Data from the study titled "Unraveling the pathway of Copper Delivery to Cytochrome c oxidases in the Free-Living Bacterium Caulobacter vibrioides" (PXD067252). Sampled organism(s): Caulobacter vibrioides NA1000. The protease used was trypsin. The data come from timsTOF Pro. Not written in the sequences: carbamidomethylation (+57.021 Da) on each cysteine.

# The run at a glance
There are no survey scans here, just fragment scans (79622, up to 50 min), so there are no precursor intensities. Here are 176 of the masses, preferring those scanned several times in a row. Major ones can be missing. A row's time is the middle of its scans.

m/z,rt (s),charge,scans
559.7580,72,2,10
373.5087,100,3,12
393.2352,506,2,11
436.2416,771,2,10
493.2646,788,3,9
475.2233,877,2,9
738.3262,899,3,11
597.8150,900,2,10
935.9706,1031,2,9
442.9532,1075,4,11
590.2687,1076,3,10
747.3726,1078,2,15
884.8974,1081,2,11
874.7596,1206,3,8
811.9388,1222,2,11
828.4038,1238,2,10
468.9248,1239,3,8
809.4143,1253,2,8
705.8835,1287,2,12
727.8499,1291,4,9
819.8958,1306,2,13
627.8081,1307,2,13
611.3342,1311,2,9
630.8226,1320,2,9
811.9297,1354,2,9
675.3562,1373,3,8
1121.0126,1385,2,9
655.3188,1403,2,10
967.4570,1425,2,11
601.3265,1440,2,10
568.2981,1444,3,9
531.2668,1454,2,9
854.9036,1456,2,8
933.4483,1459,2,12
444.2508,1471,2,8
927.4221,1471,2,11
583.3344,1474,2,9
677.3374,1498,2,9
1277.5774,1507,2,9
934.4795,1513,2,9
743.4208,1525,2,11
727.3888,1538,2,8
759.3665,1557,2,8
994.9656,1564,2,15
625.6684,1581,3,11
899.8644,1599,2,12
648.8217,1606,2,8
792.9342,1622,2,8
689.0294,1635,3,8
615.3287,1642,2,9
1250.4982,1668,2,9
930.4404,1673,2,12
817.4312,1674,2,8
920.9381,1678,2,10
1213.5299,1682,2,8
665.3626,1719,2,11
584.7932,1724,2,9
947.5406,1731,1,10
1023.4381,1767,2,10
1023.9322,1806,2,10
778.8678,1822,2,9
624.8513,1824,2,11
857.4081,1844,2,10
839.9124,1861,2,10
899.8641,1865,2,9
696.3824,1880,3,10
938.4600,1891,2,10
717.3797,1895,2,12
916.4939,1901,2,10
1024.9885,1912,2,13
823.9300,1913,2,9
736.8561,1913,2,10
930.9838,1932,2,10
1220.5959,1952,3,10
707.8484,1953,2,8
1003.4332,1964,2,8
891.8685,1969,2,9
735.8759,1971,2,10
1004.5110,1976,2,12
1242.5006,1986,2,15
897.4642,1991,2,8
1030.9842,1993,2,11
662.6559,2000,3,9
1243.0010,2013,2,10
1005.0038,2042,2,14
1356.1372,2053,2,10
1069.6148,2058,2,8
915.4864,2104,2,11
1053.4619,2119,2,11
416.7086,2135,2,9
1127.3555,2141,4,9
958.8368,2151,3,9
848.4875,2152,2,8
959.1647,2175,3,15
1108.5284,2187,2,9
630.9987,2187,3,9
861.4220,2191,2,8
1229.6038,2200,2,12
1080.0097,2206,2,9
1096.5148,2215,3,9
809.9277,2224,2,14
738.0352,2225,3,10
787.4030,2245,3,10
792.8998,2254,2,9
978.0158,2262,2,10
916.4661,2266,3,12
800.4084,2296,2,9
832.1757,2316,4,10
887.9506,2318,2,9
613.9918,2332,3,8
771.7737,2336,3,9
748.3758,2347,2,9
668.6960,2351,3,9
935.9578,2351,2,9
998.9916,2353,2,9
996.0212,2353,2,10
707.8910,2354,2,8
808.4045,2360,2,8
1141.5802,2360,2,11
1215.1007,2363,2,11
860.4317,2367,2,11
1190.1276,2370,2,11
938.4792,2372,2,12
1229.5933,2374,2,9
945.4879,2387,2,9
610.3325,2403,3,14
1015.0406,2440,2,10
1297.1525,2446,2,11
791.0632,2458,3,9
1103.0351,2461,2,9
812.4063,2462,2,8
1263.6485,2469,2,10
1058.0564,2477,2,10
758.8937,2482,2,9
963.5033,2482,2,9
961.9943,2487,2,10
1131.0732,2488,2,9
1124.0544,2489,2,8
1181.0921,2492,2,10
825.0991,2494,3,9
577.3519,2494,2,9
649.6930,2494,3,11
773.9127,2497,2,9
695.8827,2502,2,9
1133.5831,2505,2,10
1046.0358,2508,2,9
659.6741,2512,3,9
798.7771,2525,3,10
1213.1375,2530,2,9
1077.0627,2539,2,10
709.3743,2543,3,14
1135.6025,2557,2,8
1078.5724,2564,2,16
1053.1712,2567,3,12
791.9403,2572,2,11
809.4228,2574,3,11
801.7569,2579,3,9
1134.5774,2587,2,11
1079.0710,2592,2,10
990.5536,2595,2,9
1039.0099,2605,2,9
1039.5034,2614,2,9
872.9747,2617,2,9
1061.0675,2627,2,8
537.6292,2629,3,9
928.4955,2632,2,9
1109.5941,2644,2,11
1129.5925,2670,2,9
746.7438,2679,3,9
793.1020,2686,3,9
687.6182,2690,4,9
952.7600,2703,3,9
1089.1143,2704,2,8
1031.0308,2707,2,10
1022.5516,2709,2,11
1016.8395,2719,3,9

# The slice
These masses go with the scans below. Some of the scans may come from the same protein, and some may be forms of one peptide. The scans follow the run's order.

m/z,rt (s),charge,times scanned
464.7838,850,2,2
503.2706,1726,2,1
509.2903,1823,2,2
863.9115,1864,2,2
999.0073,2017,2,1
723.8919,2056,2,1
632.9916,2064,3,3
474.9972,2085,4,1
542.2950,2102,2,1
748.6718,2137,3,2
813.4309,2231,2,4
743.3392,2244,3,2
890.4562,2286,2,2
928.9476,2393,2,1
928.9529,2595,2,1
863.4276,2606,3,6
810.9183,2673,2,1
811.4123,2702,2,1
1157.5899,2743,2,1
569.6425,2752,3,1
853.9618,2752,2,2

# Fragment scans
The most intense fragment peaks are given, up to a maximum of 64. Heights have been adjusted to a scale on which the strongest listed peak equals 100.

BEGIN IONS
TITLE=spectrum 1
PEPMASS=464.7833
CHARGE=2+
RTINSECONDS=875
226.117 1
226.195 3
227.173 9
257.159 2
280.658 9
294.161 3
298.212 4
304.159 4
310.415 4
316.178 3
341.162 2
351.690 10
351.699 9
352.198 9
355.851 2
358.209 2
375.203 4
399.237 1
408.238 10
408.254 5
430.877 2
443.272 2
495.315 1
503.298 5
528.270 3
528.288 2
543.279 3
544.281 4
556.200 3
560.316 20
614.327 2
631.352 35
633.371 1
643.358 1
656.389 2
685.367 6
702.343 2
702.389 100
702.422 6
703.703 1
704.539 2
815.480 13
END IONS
Assignments: y2 +ER (304.159), y3 +A (375.203), y4 +K (503.298), y5 +G (560.316), y5++ (280.658), y6 +A (631.352), y6++ (316.178), y7 +A (702.389), y7++ (351.699), y8 +L (815.480), y8++ (408.238), b2 +LL (227.173), b3 +A (298.212), y5-NH3 (543.279), y6-NH3 (614.327), y7-NH3 (685.367), y8-H2O++ (399.237), b5-H2O (408.254), internal-AGK (257.159)
Ranked matches:
  LLAAGKAER, 0.99

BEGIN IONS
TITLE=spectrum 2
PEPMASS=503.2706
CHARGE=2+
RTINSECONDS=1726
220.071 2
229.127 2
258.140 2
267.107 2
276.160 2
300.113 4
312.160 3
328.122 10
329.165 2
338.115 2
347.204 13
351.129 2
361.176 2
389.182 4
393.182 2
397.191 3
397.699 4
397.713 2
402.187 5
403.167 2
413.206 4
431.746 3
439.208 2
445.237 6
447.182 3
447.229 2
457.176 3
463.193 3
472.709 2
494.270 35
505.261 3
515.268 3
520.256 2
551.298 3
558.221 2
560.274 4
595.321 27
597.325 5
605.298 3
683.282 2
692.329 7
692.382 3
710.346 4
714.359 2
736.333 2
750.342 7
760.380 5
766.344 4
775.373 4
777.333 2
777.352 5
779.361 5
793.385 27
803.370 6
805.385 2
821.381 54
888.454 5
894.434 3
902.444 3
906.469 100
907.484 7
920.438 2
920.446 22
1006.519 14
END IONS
Assignments: y3 +TAR (347.204), y4 +F (494.270), y5 +T (595.321), y6 +D (710.346), y7 +T[Dehydrated] (793.385), y7++ (397.191), y8 +L (906.469), b7 (760.380), y2-NH3 (229.127), y6-H2O (692.329), y7-H2O (775.373), y8-H2O (888.454), internal-LT[Dehydrated]DT (413.206)
Ranked matches:
  VLT[Dehydrated]DTFTAR, 0.85
  VLTD[Dehydrated]TFTAR, 0.05
Too few site-determining ions to place the modification firmly.

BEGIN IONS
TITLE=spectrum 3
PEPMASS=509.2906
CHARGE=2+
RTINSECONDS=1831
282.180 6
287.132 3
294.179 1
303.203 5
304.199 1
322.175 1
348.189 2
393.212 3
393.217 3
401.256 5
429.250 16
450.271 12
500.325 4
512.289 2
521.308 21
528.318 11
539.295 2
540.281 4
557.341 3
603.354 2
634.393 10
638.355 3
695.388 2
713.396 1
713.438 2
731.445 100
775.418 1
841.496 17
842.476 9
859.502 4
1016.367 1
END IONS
Assignments: y3 +VGK (303.203), y4 +F (450.271), y5 +A (521.308), y6 +I (634.393), y7 +P (731.445), y8 +Q (859.502), b3 +SAQ (287.132), y8-NH3 (842.476), internal-PIA (282.180), internal-PIAF (429.250), internal-PIAFV (528.318)
Ranked matches:
  SAQPIAFVGK, 0.99

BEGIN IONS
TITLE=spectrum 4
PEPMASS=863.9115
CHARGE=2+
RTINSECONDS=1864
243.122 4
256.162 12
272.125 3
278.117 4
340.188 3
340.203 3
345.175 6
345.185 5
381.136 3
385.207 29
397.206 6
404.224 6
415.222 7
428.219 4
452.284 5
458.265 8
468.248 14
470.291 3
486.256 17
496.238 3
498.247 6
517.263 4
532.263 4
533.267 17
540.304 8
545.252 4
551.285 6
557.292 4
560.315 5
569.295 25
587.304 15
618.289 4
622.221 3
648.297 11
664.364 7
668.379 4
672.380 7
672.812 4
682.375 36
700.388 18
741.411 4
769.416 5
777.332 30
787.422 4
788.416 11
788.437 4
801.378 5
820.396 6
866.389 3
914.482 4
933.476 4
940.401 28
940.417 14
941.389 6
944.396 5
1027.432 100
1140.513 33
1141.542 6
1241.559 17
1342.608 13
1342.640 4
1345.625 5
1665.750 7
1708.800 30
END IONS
Assignments: y4 (404.224), y5 +E (533.267), y6 +D (648.297), y7 +E (777.332), y8 +Y (940.401), y9 +S (1027.432), y10 +L (1140.513), y11 +T (1241.559), y12 +T (1342.608), b3 +AAI (256.162), b4 +E (385.207), b5 +T (486.256), b6 +T (587.304), b7 +L (700.388), b8 +S (787.422), b5-H2O (468.248), b6-H2O (569.295), b7-H2O (682.375), b8-H2O (769.416)
Ranked matches:
  AAIETTLSYEDETAGR, 0.99

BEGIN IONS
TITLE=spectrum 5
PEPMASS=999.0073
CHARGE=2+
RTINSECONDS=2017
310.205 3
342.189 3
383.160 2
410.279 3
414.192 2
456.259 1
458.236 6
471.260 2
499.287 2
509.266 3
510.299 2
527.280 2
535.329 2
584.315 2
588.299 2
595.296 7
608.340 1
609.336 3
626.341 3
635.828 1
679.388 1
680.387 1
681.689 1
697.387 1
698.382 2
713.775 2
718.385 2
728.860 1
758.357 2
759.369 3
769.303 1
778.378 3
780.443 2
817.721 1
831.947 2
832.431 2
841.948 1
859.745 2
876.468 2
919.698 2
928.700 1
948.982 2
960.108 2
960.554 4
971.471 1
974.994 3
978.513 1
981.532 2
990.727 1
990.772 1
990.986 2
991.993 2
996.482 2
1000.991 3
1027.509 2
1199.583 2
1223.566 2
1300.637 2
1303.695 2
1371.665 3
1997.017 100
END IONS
Assignments: y4 (458.236), y5 +H (595.296), y6 +Y (758.357), y10 (1199.583), y11 +T (1300.637), y12 +A (1371.665), y16++ (876.468), b5 (414.192), b6 +I (527.280), b7 +V (626.341), b8 +A (697.387), b11 +TND (1027.509), y15-H2O++ (831.947), y15-NH3++ (832.431), b6-H2O (509.266), b7-H2O (608.340), b8-H2O (679.388), a6 (499.287), precursor (1997.017)
Ranked matches:
  TSGAPIVATNDVLYHGPER, 0.99

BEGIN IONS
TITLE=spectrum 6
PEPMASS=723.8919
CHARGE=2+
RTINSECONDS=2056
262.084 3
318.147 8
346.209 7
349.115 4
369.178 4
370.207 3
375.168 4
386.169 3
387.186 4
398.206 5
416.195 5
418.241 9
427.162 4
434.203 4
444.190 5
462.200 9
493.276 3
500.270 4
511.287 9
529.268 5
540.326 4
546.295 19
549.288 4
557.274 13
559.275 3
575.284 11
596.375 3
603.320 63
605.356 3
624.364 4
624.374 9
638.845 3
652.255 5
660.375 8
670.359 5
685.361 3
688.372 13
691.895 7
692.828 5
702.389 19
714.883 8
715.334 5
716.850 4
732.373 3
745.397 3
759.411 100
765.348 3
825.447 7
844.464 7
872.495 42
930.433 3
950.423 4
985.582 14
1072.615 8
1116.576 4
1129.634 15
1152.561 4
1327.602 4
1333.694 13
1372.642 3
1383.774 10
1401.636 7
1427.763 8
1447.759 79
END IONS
Assignments: y4 (418.241), y5 +Q (546.295), y6 +G (603.320), y7 +V (702.389), y8 +G (759.411), y9 +L (872.495), y10 +L (985.582), y11 +S (1072.615), y12 +G (1129.634), y13++ +M[Oxidation] (638.845), y14 +G (1333.694), b3 +LGM[Oxidation] (318.147), b4 +G (375.168), b5 +S (462.200), b6 +L (575.284), b7 +L (688.372), b8 +G (745.397), b9 +V (844.464), y5-NH3 (529.268), y7-NH3 (685.361), b5-CH4SO (398.206), b5-H2O (444.190), b6-CH4SO (511.287), b6-H2O (557.274), b7-CH4SO (624.374), b7-H2O (670.359), a7 (660.375), precursor-CH4SO++ (691.895), precursor-H2O++ (714.883), internal-GM[Oxidation]G (262.084)
Ranked matches:
  LGM[Oxidation]GSLLGVGQGSVR, 0.99

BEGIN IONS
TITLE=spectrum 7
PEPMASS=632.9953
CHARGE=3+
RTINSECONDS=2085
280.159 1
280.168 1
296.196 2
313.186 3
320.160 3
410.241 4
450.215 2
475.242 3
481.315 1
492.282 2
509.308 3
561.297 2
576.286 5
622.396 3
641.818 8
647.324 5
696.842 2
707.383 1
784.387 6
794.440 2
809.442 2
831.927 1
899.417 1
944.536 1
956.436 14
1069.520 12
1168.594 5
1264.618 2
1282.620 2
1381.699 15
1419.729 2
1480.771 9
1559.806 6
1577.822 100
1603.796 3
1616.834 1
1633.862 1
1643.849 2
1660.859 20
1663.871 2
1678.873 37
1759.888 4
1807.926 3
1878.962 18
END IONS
Assignments: y3 +YHR (475.242), y4 +T (576.286), y5 +A (647.324), y6 +H (784.387), y7 +D (899.417), y7++ (450.215), y8 +G (956.436), y9 +I (1069.520), y10 +V (1168.594), y11 +N (1282.620), y11++ (641.818), y12 +V (1381.699), y13 +V (1480.771), y14 +P (1577.822), y15 +T (1678.873), b3 +AFT (320.160), y11-H2O (1264.618), y14-H2O (1559.806), y15-H2O (1660.859), y16-H2O (1807.926), internal-PVV (296.196), internal-VVN (313.186), internal-PVVN (410.241), internal-PVVNV (509.308), internal-PVVNVI (622.396)
Ranked matches:
  AFTPVVNVIGDHATYHR, 0.99

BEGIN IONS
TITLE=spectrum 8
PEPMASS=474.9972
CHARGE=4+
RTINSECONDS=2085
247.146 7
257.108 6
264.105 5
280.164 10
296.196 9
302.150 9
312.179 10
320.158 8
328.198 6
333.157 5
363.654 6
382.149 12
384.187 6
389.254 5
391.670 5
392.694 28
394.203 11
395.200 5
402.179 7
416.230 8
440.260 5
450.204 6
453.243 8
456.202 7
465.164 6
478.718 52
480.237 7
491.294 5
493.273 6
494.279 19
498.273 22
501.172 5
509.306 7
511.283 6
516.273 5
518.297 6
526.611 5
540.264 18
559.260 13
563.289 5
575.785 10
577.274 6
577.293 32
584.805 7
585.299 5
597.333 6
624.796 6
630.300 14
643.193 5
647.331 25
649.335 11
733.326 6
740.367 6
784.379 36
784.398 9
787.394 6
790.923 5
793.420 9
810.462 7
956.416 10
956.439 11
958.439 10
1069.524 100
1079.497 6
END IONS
The same neutral mass as scan 7, at another charge and at about the same time. Shared peaks include scan 7's b3, y5, y6, y7++, y8 and y9.
Assignments: y2 +HR (312.179), y5 +ATY (647.331), y6 +H (784.379), y6++ (392.694), y7++ +D (450.204), y8 +G (956.439), y8++ (478.718), y9 +I (1069.524), y10++ +V (584.805), y14+++ (526.611), b3 +AFT (320.158), b5 +PV (516.273), y4-NH3 (559.260), y5-NH3 (630.300), y6-NH3++ (384.187), y10-H2O++ (575.785), b3-H2O (302.150), b5-H2O (498.273), b6-H2O (597.333), b8-H2O (810.462), b15-H2O++ (784.398), internal-PVV (296.196), internal-TYH (402.179), internal-PVVNV (509.306)
Ranked matches:
  AFTPVVNVIGDHATYHR, 0.99

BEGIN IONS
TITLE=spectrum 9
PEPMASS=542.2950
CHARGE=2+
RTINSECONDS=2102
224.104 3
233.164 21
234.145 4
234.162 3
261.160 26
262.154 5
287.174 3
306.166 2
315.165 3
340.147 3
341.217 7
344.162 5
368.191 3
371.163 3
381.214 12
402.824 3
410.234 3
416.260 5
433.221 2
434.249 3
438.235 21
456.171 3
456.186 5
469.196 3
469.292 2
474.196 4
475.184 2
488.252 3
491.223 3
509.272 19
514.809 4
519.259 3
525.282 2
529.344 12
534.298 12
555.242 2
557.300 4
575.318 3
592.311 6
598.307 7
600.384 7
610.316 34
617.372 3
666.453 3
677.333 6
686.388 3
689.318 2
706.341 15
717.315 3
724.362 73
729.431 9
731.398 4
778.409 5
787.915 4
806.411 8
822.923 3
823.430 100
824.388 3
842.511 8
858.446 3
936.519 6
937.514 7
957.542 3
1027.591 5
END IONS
Assignments: y2 +SK (234.145), y3 +F (381.214), y4 +G (438.235), y5 +A (509.272), y6 +T (610.316), y7 +N (724.362), y8 +V (823.430), y9 +L (936.519), b2 +FL (261.160), b5 +VNT (575.318), y6-H2O (592.311), y8-NH3 (806.411), a2 (233.164), internal-VNT (315.165)
Ranked matches:
  FLVNTAGFSK, 0.99

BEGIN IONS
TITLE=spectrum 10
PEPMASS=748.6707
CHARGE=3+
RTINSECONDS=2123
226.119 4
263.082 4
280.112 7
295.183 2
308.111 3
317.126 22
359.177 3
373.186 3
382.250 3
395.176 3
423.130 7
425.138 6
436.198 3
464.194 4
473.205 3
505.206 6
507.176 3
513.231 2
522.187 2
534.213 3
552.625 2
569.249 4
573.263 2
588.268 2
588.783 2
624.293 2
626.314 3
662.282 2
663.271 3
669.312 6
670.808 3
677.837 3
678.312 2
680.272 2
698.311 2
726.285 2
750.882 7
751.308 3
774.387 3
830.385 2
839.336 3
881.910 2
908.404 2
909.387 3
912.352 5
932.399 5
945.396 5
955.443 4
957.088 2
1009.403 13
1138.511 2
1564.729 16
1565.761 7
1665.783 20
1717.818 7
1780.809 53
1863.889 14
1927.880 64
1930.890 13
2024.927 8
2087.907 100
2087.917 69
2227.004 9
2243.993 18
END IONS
Assignments: y6 (726.285), y8 +AD (912.352), y9 +P (1009.403), y9++ (505.206), y10++ +K (569.249), y12++ +SI (669.312), y15 +GGI (1564.729), y16 +T (1665.783), y17 +D (1780.809), y18 +F (1927.880), y19 +C (2087.907), b3 +GVC (317.126), b4 +F (464.194), b6 +DT (680.272), y6-CH4SO (662.282), y9-CH4SO (945.396), y9-CH4SO++ (473.205), y17-H2O++ (881.910), y18-CH4SO (1863.889), y18-H2O++ (955.443), precursor (2243.993), internal-CFD (423.130)
Ranked matches:
  GVCFDTGGISIKPADGM[Oxidation]EDMK, 0.65
  GVCFDTGGISIKPADGMEDM[Oxidation]K, 0.35
Too few site-determining ions to place the modification firmly.

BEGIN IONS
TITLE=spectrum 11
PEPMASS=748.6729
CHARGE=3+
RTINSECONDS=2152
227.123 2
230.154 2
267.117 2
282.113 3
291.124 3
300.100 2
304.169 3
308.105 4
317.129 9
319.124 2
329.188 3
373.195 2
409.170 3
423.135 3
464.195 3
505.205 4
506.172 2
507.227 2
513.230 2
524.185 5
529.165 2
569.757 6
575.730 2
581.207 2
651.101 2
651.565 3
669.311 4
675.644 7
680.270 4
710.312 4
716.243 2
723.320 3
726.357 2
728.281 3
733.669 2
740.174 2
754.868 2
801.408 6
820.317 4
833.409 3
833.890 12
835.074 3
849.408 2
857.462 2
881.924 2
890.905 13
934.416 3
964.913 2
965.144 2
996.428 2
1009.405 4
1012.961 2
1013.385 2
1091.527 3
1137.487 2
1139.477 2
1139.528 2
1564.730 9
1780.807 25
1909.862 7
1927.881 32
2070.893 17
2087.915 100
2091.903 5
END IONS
Assignments: y3 +DM[Oxidation]K (409.170), y9 (1009.405), y9++ (505.205), y10 +K (1137.487), y12++ +SI (669.311), y15 +GGI (1564.730), y16++ +T (833.409), y17 +D (1780.807), y17++ (890.905), y18 +F (1927.881), y19 +C (2087.915), b3 +GVC (317.129), b4 +F (464.195), b6 +DT (680.270), y18-H2O (1909.862), y19-NH3 (2070.893), internal-CF (308.105), internal-CFD (423.135), internal-CFDT (524.185)
Ranked matches:
  GVCFDTGGISIKPADGMEDM[Oxidation]K, 0.65
  GVCFDTGGISIKPADGM[Oxidation]EDMK, 0.25
Too few site-determining ions to place the modification firmly.

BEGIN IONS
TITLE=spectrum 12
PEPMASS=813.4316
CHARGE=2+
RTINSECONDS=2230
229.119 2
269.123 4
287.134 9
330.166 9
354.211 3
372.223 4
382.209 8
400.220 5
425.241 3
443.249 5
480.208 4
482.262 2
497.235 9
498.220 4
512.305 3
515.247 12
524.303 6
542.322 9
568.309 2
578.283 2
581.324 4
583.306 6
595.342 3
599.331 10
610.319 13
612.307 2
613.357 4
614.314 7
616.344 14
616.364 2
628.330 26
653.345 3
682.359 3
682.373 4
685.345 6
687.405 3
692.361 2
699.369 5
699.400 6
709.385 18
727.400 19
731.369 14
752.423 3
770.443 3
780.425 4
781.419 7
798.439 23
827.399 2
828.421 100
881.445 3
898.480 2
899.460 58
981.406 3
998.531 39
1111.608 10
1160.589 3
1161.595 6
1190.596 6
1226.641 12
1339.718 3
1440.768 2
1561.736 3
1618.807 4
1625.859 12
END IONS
Assignments: y6 (616.344), y7 +N[Deamidated] (731.369), y8 +P (828.421), y9 +A (899.460), y10 +V (998.531), y11 +I (1111.608), y12 +D (1226.641), y13 +L (1339.718), y14 +T (1440.768), b3 +GQT (287.134), b4 +L (400.220), b5 +D (515.247), b6 +I (628.330), b7 +V (727.400), b8 +A (798.439), y9-H2O (881.445), b3-H2O (269.123), b4-H2O (382.209), b5-H2O (497.235), b5-NH3 (498.220), b6-H2O (610.319), b7-H2O (709.385), b8-H2O (780.425), b8-NH3 (781.419), a4 (372.223), a7 (699.400), a8 (770.443), precursor (1625.859), internal-LD (229.119), internal-TLD (330.166), internal-TLDI (443.249)
Ranked matches:
  GQTLDIVAPN[Deamidated]GLEAAR, 0.50
  GQTLDLVAPN[Deamidated]GLEAAR, 0.50
The I/L forms fit the peaks equally well.

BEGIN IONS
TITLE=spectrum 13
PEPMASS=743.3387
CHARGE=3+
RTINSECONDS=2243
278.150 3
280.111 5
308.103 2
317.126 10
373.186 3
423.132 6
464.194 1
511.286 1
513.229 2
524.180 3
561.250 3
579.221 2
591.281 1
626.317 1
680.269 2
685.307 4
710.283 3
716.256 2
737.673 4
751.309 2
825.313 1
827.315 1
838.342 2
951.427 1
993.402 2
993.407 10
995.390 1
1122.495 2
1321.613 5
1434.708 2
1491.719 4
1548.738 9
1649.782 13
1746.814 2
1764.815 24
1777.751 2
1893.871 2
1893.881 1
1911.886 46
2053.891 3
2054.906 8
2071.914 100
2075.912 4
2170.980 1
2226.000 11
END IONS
Assignments: y2 +MK (278.150), y6 (710.283), y7 +D (825.313), y9 +PA (993.402), y10++ +K (561.250), y12 +SI (1321.613), y13 +I (1434.708), y14 +G (1491.719), y15 +G (1548.738), y16 +T (1649.782), y17 +D (1764.815), y18 +F (1911.886), y19 +C (2071.914), y20 +V (2170.980), b3 +GVC (317.126), b4 +F (464.194), b5 +D (579.221), b6 +T (680.269), y17-H2O (1746.814), y18-H2O (1893.871), y19-H2O (2053.891), y19-NH3 (2054.906), precursor-NH3+++ (737.673), internal-CF-CO (280.111), internal-CF (308.103), internal-CFD (423.132), internal-CFDT (524.180)
Ranked matches:
  GVCFDTGGISIKPADGMEDMK, 0.99

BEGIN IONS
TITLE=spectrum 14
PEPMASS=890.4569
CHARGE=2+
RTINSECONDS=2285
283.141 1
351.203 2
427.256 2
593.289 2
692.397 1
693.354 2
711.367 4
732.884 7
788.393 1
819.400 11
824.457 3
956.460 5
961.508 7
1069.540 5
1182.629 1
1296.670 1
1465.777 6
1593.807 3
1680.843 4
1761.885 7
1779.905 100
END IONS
Assignments: y7 (819.400), y8 +H (956.460), y9 +L (1069.540), y10 +I (1182.629), y11 +N (1296.670), y13++ +PA (732.884), y14 +E (1593.807), y15 +S (1680.843), b7 (711.367), b8 +L (824.457), b9 +H (961.508), y14-H2O++ (788.393), b7-H2O (693.354), precursor (1779.905), internal-PAN (283.141)
Ranked matches:
  VSEPANILHPEEFAAR, 0.99

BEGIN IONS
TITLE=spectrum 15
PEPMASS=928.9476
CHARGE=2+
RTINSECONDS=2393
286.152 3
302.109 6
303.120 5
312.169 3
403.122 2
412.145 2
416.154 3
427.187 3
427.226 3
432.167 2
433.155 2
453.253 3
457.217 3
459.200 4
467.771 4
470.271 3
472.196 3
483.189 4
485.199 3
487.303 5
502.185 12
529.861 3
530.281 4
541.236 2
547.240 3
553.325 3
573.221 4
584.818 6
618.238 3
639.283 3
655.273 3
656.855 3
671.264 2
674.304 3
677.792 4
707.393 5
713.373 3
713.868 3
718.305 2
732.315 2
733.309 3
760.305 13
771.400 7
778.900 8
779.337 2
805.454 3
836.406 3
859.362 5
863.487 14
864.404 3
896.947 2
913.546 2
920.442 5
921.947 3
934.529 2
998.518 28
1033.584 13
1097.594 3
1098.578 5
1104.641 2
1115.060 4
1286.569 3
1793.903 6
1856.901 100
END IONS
Assignments: y5 (487.303), y7 +M[Oxidation]H (771.400), y10 +AGV (998.518), y11 +V (1097.594), y12++ +A (584.818), b2 +WD (302.109), b3 +M (433.155), b6 +GGA (618.238), b8 +AA (760.305), b9 +V (859.362), y3-NH3 (286.152), y5-NH3 (470.271), y7-CH4SO (707.393), y9-CH4SO (863.487), y10-CH4SO (934.529), b7-H2O (671.264), a8 (732.315), precursor-CH4SO++ (896.947), precursor-NH3++ (920.442), precursor (1856.901)
Ranked matches:
  WDMGGAAAVAGVM[Oxidation]HALAGR, 0.90

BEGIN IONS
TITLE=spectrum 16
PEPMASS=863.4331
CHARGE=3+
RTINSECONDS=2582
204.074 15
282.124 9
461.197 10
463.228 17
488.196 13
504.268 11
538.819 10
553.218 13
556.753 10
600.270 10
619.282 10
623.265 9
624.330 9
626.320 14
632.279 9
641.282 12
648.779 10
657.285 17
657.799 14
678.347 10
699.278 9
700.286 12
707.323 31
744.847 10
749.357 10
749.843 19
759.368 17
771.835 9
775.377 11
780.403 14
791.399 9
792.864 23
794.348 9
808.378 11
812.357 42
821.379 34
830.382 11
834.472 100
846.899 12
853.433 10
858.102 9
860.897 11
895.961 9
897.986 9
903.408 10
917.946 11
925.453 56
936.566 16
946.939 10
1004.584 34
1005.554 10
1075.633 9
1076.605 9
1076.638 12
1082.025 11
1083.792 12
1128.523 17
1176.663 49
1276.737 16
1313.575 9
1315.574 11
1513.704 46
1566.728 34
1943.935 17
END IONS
Assignments: y5 (624.330), y7 +PI (834.472), y9 +GL (1004.584), y10 +A (1075.633), y11 +T (1176.663), b6 (699.278), b7 +I (812.357), b8 +I (925.453), b8++ (463.228), b12 (1313.575), b12++ (657.285), b14 +VT (1513.704), b15++ +A (792.864), b16++ +G (821.379), y15-NH3++ (780.403), b7-H2O (794.348), b15-H2O (1566.728), y10 isotope (1076.638)
Ranked matches:
  HM[Oxidation]PTDTIISDDAVTAGLPIFTQTK, 0.90

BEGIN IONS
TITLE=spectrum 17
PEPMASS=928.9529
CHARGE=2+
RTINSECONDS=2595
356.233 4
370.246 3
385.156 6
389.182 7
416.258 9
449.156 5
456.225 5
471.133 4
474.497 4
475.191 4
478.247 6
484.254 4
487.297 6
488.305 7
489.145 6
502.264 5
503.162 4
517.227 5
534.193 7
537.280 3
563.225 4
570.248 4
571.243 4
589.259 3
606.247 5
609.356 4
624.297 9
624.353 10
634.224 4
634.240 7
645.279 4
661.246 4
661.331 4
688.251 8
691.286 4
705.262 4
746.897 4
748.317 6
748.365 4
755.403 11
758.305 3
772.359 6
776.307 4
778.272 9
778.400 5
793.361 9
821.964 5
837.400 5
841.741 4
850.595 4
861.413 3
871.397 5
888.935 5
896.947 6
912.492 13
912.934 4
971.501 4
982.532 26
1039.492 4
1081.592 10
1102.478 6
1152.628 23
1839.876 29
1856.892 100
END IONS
Assignments: y4 (416.258), y5 +A (487.297), y6 +H (624.353), y7 +M (755.403), y10 +AGV (982.532), y11 +V (1081.592), y12 +A (1152.628), y17++ (778.400), b3 +WDM[Oxidation] (449.156), b6 +GGA (634.224), b7 +A (705.262), b8 +A (776.307), b12 (1102.478), b8-H2O (758.305), precursor-CH4SO++ (896.947), precursor (1856.892)
Ranked matches:
  WDM[Oxidation]GGAAAVAGVMHALAGR, 0.99

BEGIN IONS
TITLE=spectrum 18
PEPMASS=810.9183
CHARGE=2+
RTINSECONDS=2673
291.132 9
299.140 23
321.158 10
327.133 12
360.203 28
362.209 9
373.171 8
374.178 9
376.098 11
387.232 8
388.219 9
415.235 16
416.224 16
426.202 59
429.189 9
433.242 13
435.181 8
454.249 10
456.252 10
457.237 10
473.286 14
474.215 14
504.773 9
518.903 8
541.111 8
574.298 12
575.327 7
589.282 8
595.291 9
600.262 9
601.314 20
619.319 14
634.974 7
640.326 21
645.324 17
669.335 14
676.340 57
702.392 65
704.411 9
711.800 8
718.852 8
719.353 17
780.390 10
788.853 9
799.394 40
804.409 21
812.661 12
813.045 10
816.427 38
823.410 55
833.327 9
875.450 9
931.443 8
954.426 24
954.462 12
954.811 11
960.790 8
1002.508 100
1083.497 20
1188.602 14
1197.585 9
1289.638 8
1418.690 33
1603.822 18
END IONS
Assignments: y3 +GQR (360.203), y4 +L (473.286), y7 +GAT (702.392), y8 +N (816.427), y9 +W (1002.508), y10 +W (1188.602), y11 +T (1289.638), y11++ (645.324), y12++ +F (718.852), b4 (433.242), b5 +W (619.319), y4-NH3 (456.252), y8-NH3 (799.394), y12-H2O (1418.690), b4-H2O (415.235), b5-H2O (601.314), internal-IFT (362.209), internal-WNGA (429.189), internal-TWW (474.215)
Ranked matches:
  AIFTWWNGATLGQR, 0.99
Probable co-eluting peptide: YYVLEMFPYPSGR (2+), giving b2 (327.133), y4 (416.224), b3 (426.202), y6 (676.340), y7 (823.410), y9 (1083.497)

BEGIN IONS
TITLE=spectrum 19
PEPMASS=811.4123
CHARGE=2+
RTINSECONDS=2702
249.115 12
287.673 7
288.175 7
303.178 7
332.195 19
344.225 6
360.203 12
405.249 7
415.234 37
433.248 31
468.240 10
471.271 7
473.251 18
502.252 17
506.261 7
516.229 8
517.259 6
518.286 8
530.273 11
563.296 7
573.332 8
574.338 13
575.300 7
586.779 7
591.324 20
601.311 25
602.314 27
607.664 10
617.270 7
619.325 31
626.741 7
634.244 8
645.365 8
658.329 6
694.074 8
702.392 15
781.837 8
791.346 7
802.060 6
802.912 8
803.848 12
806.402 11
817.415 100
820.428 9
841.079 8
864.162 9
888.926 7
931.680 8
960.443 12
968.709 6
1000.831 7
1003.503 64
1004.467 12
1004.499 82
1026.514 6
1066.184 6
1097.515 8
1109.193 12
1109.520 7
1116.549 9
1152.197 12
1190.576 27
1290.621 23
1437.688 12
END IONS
Against scan 18, this peptide measures about 0.99 Da heavier. Recurring here: that scan's b4, b5, y3 and y7. Moved by the same mass: scan 18's y8 to 817.415, y9 to 1003.503, y11 to 1290.621.
Assignments: y2 +QR (303.178), y3 +G (360.203), y5 +TL (574.338), y6 +A (645.365), y7 +G (702.392), y8 +N[Deamidated] (817.415), y9 +W (1003.503), y9++ (502.252), y11 +TW (1290.621), y12 +F (1437.688), b3 +AIF (332.195), b4 +T (433.248), b5 +W (619.325), y10-NH3++ (586.779), b4-H2O (415.234), b5-H2O (601.311), b8-NH3 (960.443), a4 (405.249), precursor-NH3++ (802.912)
Ranked matches:
  AIFTWWN[Deamidated]GATLGQR, 0.99

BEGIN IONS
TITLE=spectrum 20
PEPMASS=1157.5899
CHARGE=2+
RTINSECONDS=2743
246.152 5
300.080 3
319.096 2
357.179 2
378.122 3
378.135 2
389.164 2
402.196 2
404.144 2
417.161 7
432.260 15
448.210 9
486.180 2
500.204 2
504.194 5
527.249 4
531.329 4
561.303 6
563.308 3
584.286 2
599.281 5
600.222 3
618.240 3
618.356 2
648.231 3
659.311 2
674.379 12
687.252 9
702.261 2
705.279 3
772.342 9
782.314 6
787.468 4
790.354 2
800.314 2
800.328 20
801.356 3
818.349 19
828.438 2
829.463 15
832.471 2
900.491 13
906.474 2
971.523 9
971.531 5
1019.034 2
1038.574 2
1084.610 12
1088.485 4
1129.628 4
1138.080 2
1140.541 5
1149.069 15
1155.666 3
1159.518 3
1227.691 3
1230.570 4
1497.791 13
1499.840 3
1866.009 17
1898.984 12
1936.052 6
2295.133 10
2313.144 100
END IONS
Assignments: y3 +WVK (432.260), y4 +V (531.329), y5 +S (618.356), y7 +PN (829.463), y8 +A (900.491), y9 +A (971.531), y10 +L (1084.610), y11 +A (1155.666), y16++ (828.438), y18 +PL (1866.009), b3 +DFD (378.135), b6 +APL (659.311), b10 (1088.485), b11 +A (1159.518), b12 +A (1230.570), precursor-NH3++ (1149.069), internal-PNSVW (584.286)
Ranked matches:
  DFDAPLNSDIAALAAPNSVWVK, 0.99
Probable co-eluting peptide: DSDVSNSLPDGVLDNILISDAR (2+), giving b4 (417.161), b5 (504.194), y6 (674.379), y7 (787.468), b8 (818.349), y14 (1497.791), y18 (1898.984)

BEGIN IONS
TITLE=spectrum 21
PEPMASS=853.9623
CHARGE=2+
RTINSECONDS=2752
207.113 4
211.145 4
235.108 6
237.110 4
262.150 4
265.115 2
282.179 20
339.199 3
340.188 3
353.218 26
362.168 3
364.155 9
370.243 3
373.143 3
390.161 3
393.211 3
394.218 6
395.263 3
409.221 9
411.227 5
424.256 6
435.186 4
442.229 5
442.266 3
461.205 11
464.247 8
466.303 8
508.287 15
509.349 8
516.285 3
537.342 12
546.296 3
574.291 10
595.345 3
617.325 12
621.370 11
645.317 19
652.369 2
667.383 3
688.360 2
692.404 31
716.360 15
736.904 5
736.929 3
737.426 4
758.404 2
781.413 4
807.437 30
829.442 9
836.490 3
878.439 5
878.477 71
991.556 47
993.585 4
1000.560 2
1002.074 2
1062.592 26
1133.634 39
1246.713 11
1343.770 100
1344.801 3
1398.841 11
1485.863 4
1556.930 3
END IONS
Assignments: y2 +SR (262.150), y3 +F (409.221), y4 +V (508.287), y5 +I (621.370), y6 +A (692.404), y7 +D (807.437), y8 +A (878.477), y9 +L (991.556), y10 +A (1062.592), y11 +A (1133.634), y12 +L (1246.713), y13 +P (1343.770), y14++ +E (736.904), b2 +AY (235.108), b3 +E (364.155), b4 +P (461.205), b5 +L (574.291), b6 +A (645.317), b7 +A (716.360), b8 +L (829.442), a2 (207.113), a6 (617.325), internal-PL (211.145), internal-PLA (282.179), internal-EPL (340.188), internal-PLAA (353.218), internal-EPLA (411.227), internal-PLAAL (466.303), internal-PLAALA (537.342)
Ranked matches:
  AYEPLAALADAIVFSR, 0.99

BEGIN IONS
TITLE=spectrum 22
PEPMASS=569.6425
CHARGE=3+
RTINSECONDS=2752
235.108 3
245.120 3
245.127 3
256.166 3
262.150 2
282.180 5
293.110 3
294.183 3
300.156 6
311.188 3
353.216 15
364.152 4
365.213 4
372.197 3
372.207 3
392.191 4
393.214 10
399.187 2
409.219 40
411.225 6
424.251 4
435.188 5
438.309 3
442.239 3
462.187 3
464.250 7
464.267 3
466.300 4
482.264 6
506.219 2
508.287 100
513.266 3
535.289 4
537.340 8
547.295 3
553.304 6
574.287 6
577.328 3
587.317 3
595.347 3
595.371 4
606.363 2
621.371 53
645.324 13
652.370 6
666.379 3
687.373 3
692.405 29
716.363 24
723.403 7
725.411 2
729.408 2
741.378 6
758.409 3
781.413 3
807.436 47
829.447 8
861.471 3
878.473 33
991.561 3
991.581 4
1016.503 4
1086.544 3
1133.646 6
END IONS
Same neutral mass as scan 21, at another charge and at about the same time. Shared peaks include that scan's y2, y3, y4, y5, y6, y7, y8 and y9.
Assignments: y2 +SR (262.150), y3 +F (409.219), y4 +V (508.287), y5 +I (621.371), y5++ (311.188), y6 +A (692.405), y7 +D (807.436), y8 +A (878.473), y9 +L (991.561), b2 +AY (235.108), b3 +E (364.152), b5 +PL (574.287), b6 +A (645.324), b7 +A (716.363), b8 +L (829.447), b11 +ADA (1086.544), y2-NH3 (245.127), y3-NH3 (392.191), internal-LAA (256.166), internal-PLA (282.180), internal-LAD (300.156), internal-PLAA (353.216), internal-EPLA (411.225), internal-PLAAL (466.300), internal-PLAALA (537.340)
Ranked matches:
  AYEPLAALADAIVFSR, 0.99

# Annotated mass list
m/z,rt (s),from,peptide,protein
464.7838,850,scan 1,LLAAGKAER,pepA
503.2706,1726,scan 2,VLT[Dehydrated]DTFTAR (site uncertain),Acetolactate synthase (A0A0H3C5S6)
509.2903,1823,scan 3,SAQPIAFVGK,pepA
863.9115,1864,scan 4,AAIETTLSYEDETAGR,Magnesium transporter MgtE (A0A0H3CA80)
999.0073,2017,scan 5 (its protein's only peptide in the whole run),TSGAPIVATNDVLYHGPER,dnaE2 (rests on one peptide)
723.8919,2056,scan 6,LGM[Oxidation]GSLLGVGQGSVR,pepA
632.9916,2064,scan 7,AFTPVVNVIGDHATYHR,Acetolactate synthase (A0A0H3C5S6)
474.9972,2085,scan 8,AFTPVVNVIGDHATYHR,Acetolactate synthase (A0A0H3C5S6)
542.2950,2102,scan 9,FLVNTAGFSK,Alpha-ketoglutarate permease (A0A0H3C6F0)
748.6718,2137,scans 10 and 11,GVCFDTGGISIKPADGMEDM[Oxidation]K (site uncertain),pepA
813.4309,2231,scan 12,GQTLDIVAPN[Deamidated]GLEAAR (I or L uncertain),pepA
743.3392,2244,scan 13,GVCFDTGGISIKPADGMEDMK,pepA
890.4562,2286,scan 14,VSEPANILHPEEFAAR,pepA
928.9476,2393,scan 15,WDMGGAAAVAGVM[Oxidation]HALAGR,pepA
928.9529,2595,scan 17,WDM[Oxidation]GGAAAVAGVMHALAGR,pepA
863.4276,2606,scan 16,HM[Oxidation]PTDTIISDDAVTAGLPIFTQTK,Acetolactate synthase (A0A0H3C5S6)
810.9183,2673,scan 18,AIFTWWNGATLGQR,NADH dehydrogenase (A0A0H3C8M7)
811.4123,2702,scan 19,AIFTWWN[Deamidated]GATLGQR,NADH dehydrogenase (A0A0H3C8M7)
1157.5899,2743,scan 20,DFDAPLNSDIAALAAPNSVWVK,Acetolactate synthase (A0A0H3C5S6)
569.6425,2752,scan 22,AYEPLAALADAIVFSR,pepA
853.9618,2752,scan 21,AYEPLAALADAIVFSR,pepA

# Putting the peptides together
- Scans 1, 3, 6, 10, 11, 12, 13, 14, 15, 17, 21 and 22: 8 peptides of Probable cytosol aminopeptidase (pepA, Q9A7M9). These scans cover residues 57-72, 164-179, 182-197, 219-233, 249-298 and 395-403 of its 493 residues.
- Scans 2, 7, 8, 16 and 20: 4 peptides of Acetolactate synthase (CCNA_00397, A0A0H3C5S6). These scans cover residues 89-127, 227-235 and 347-370 of its 512 residues.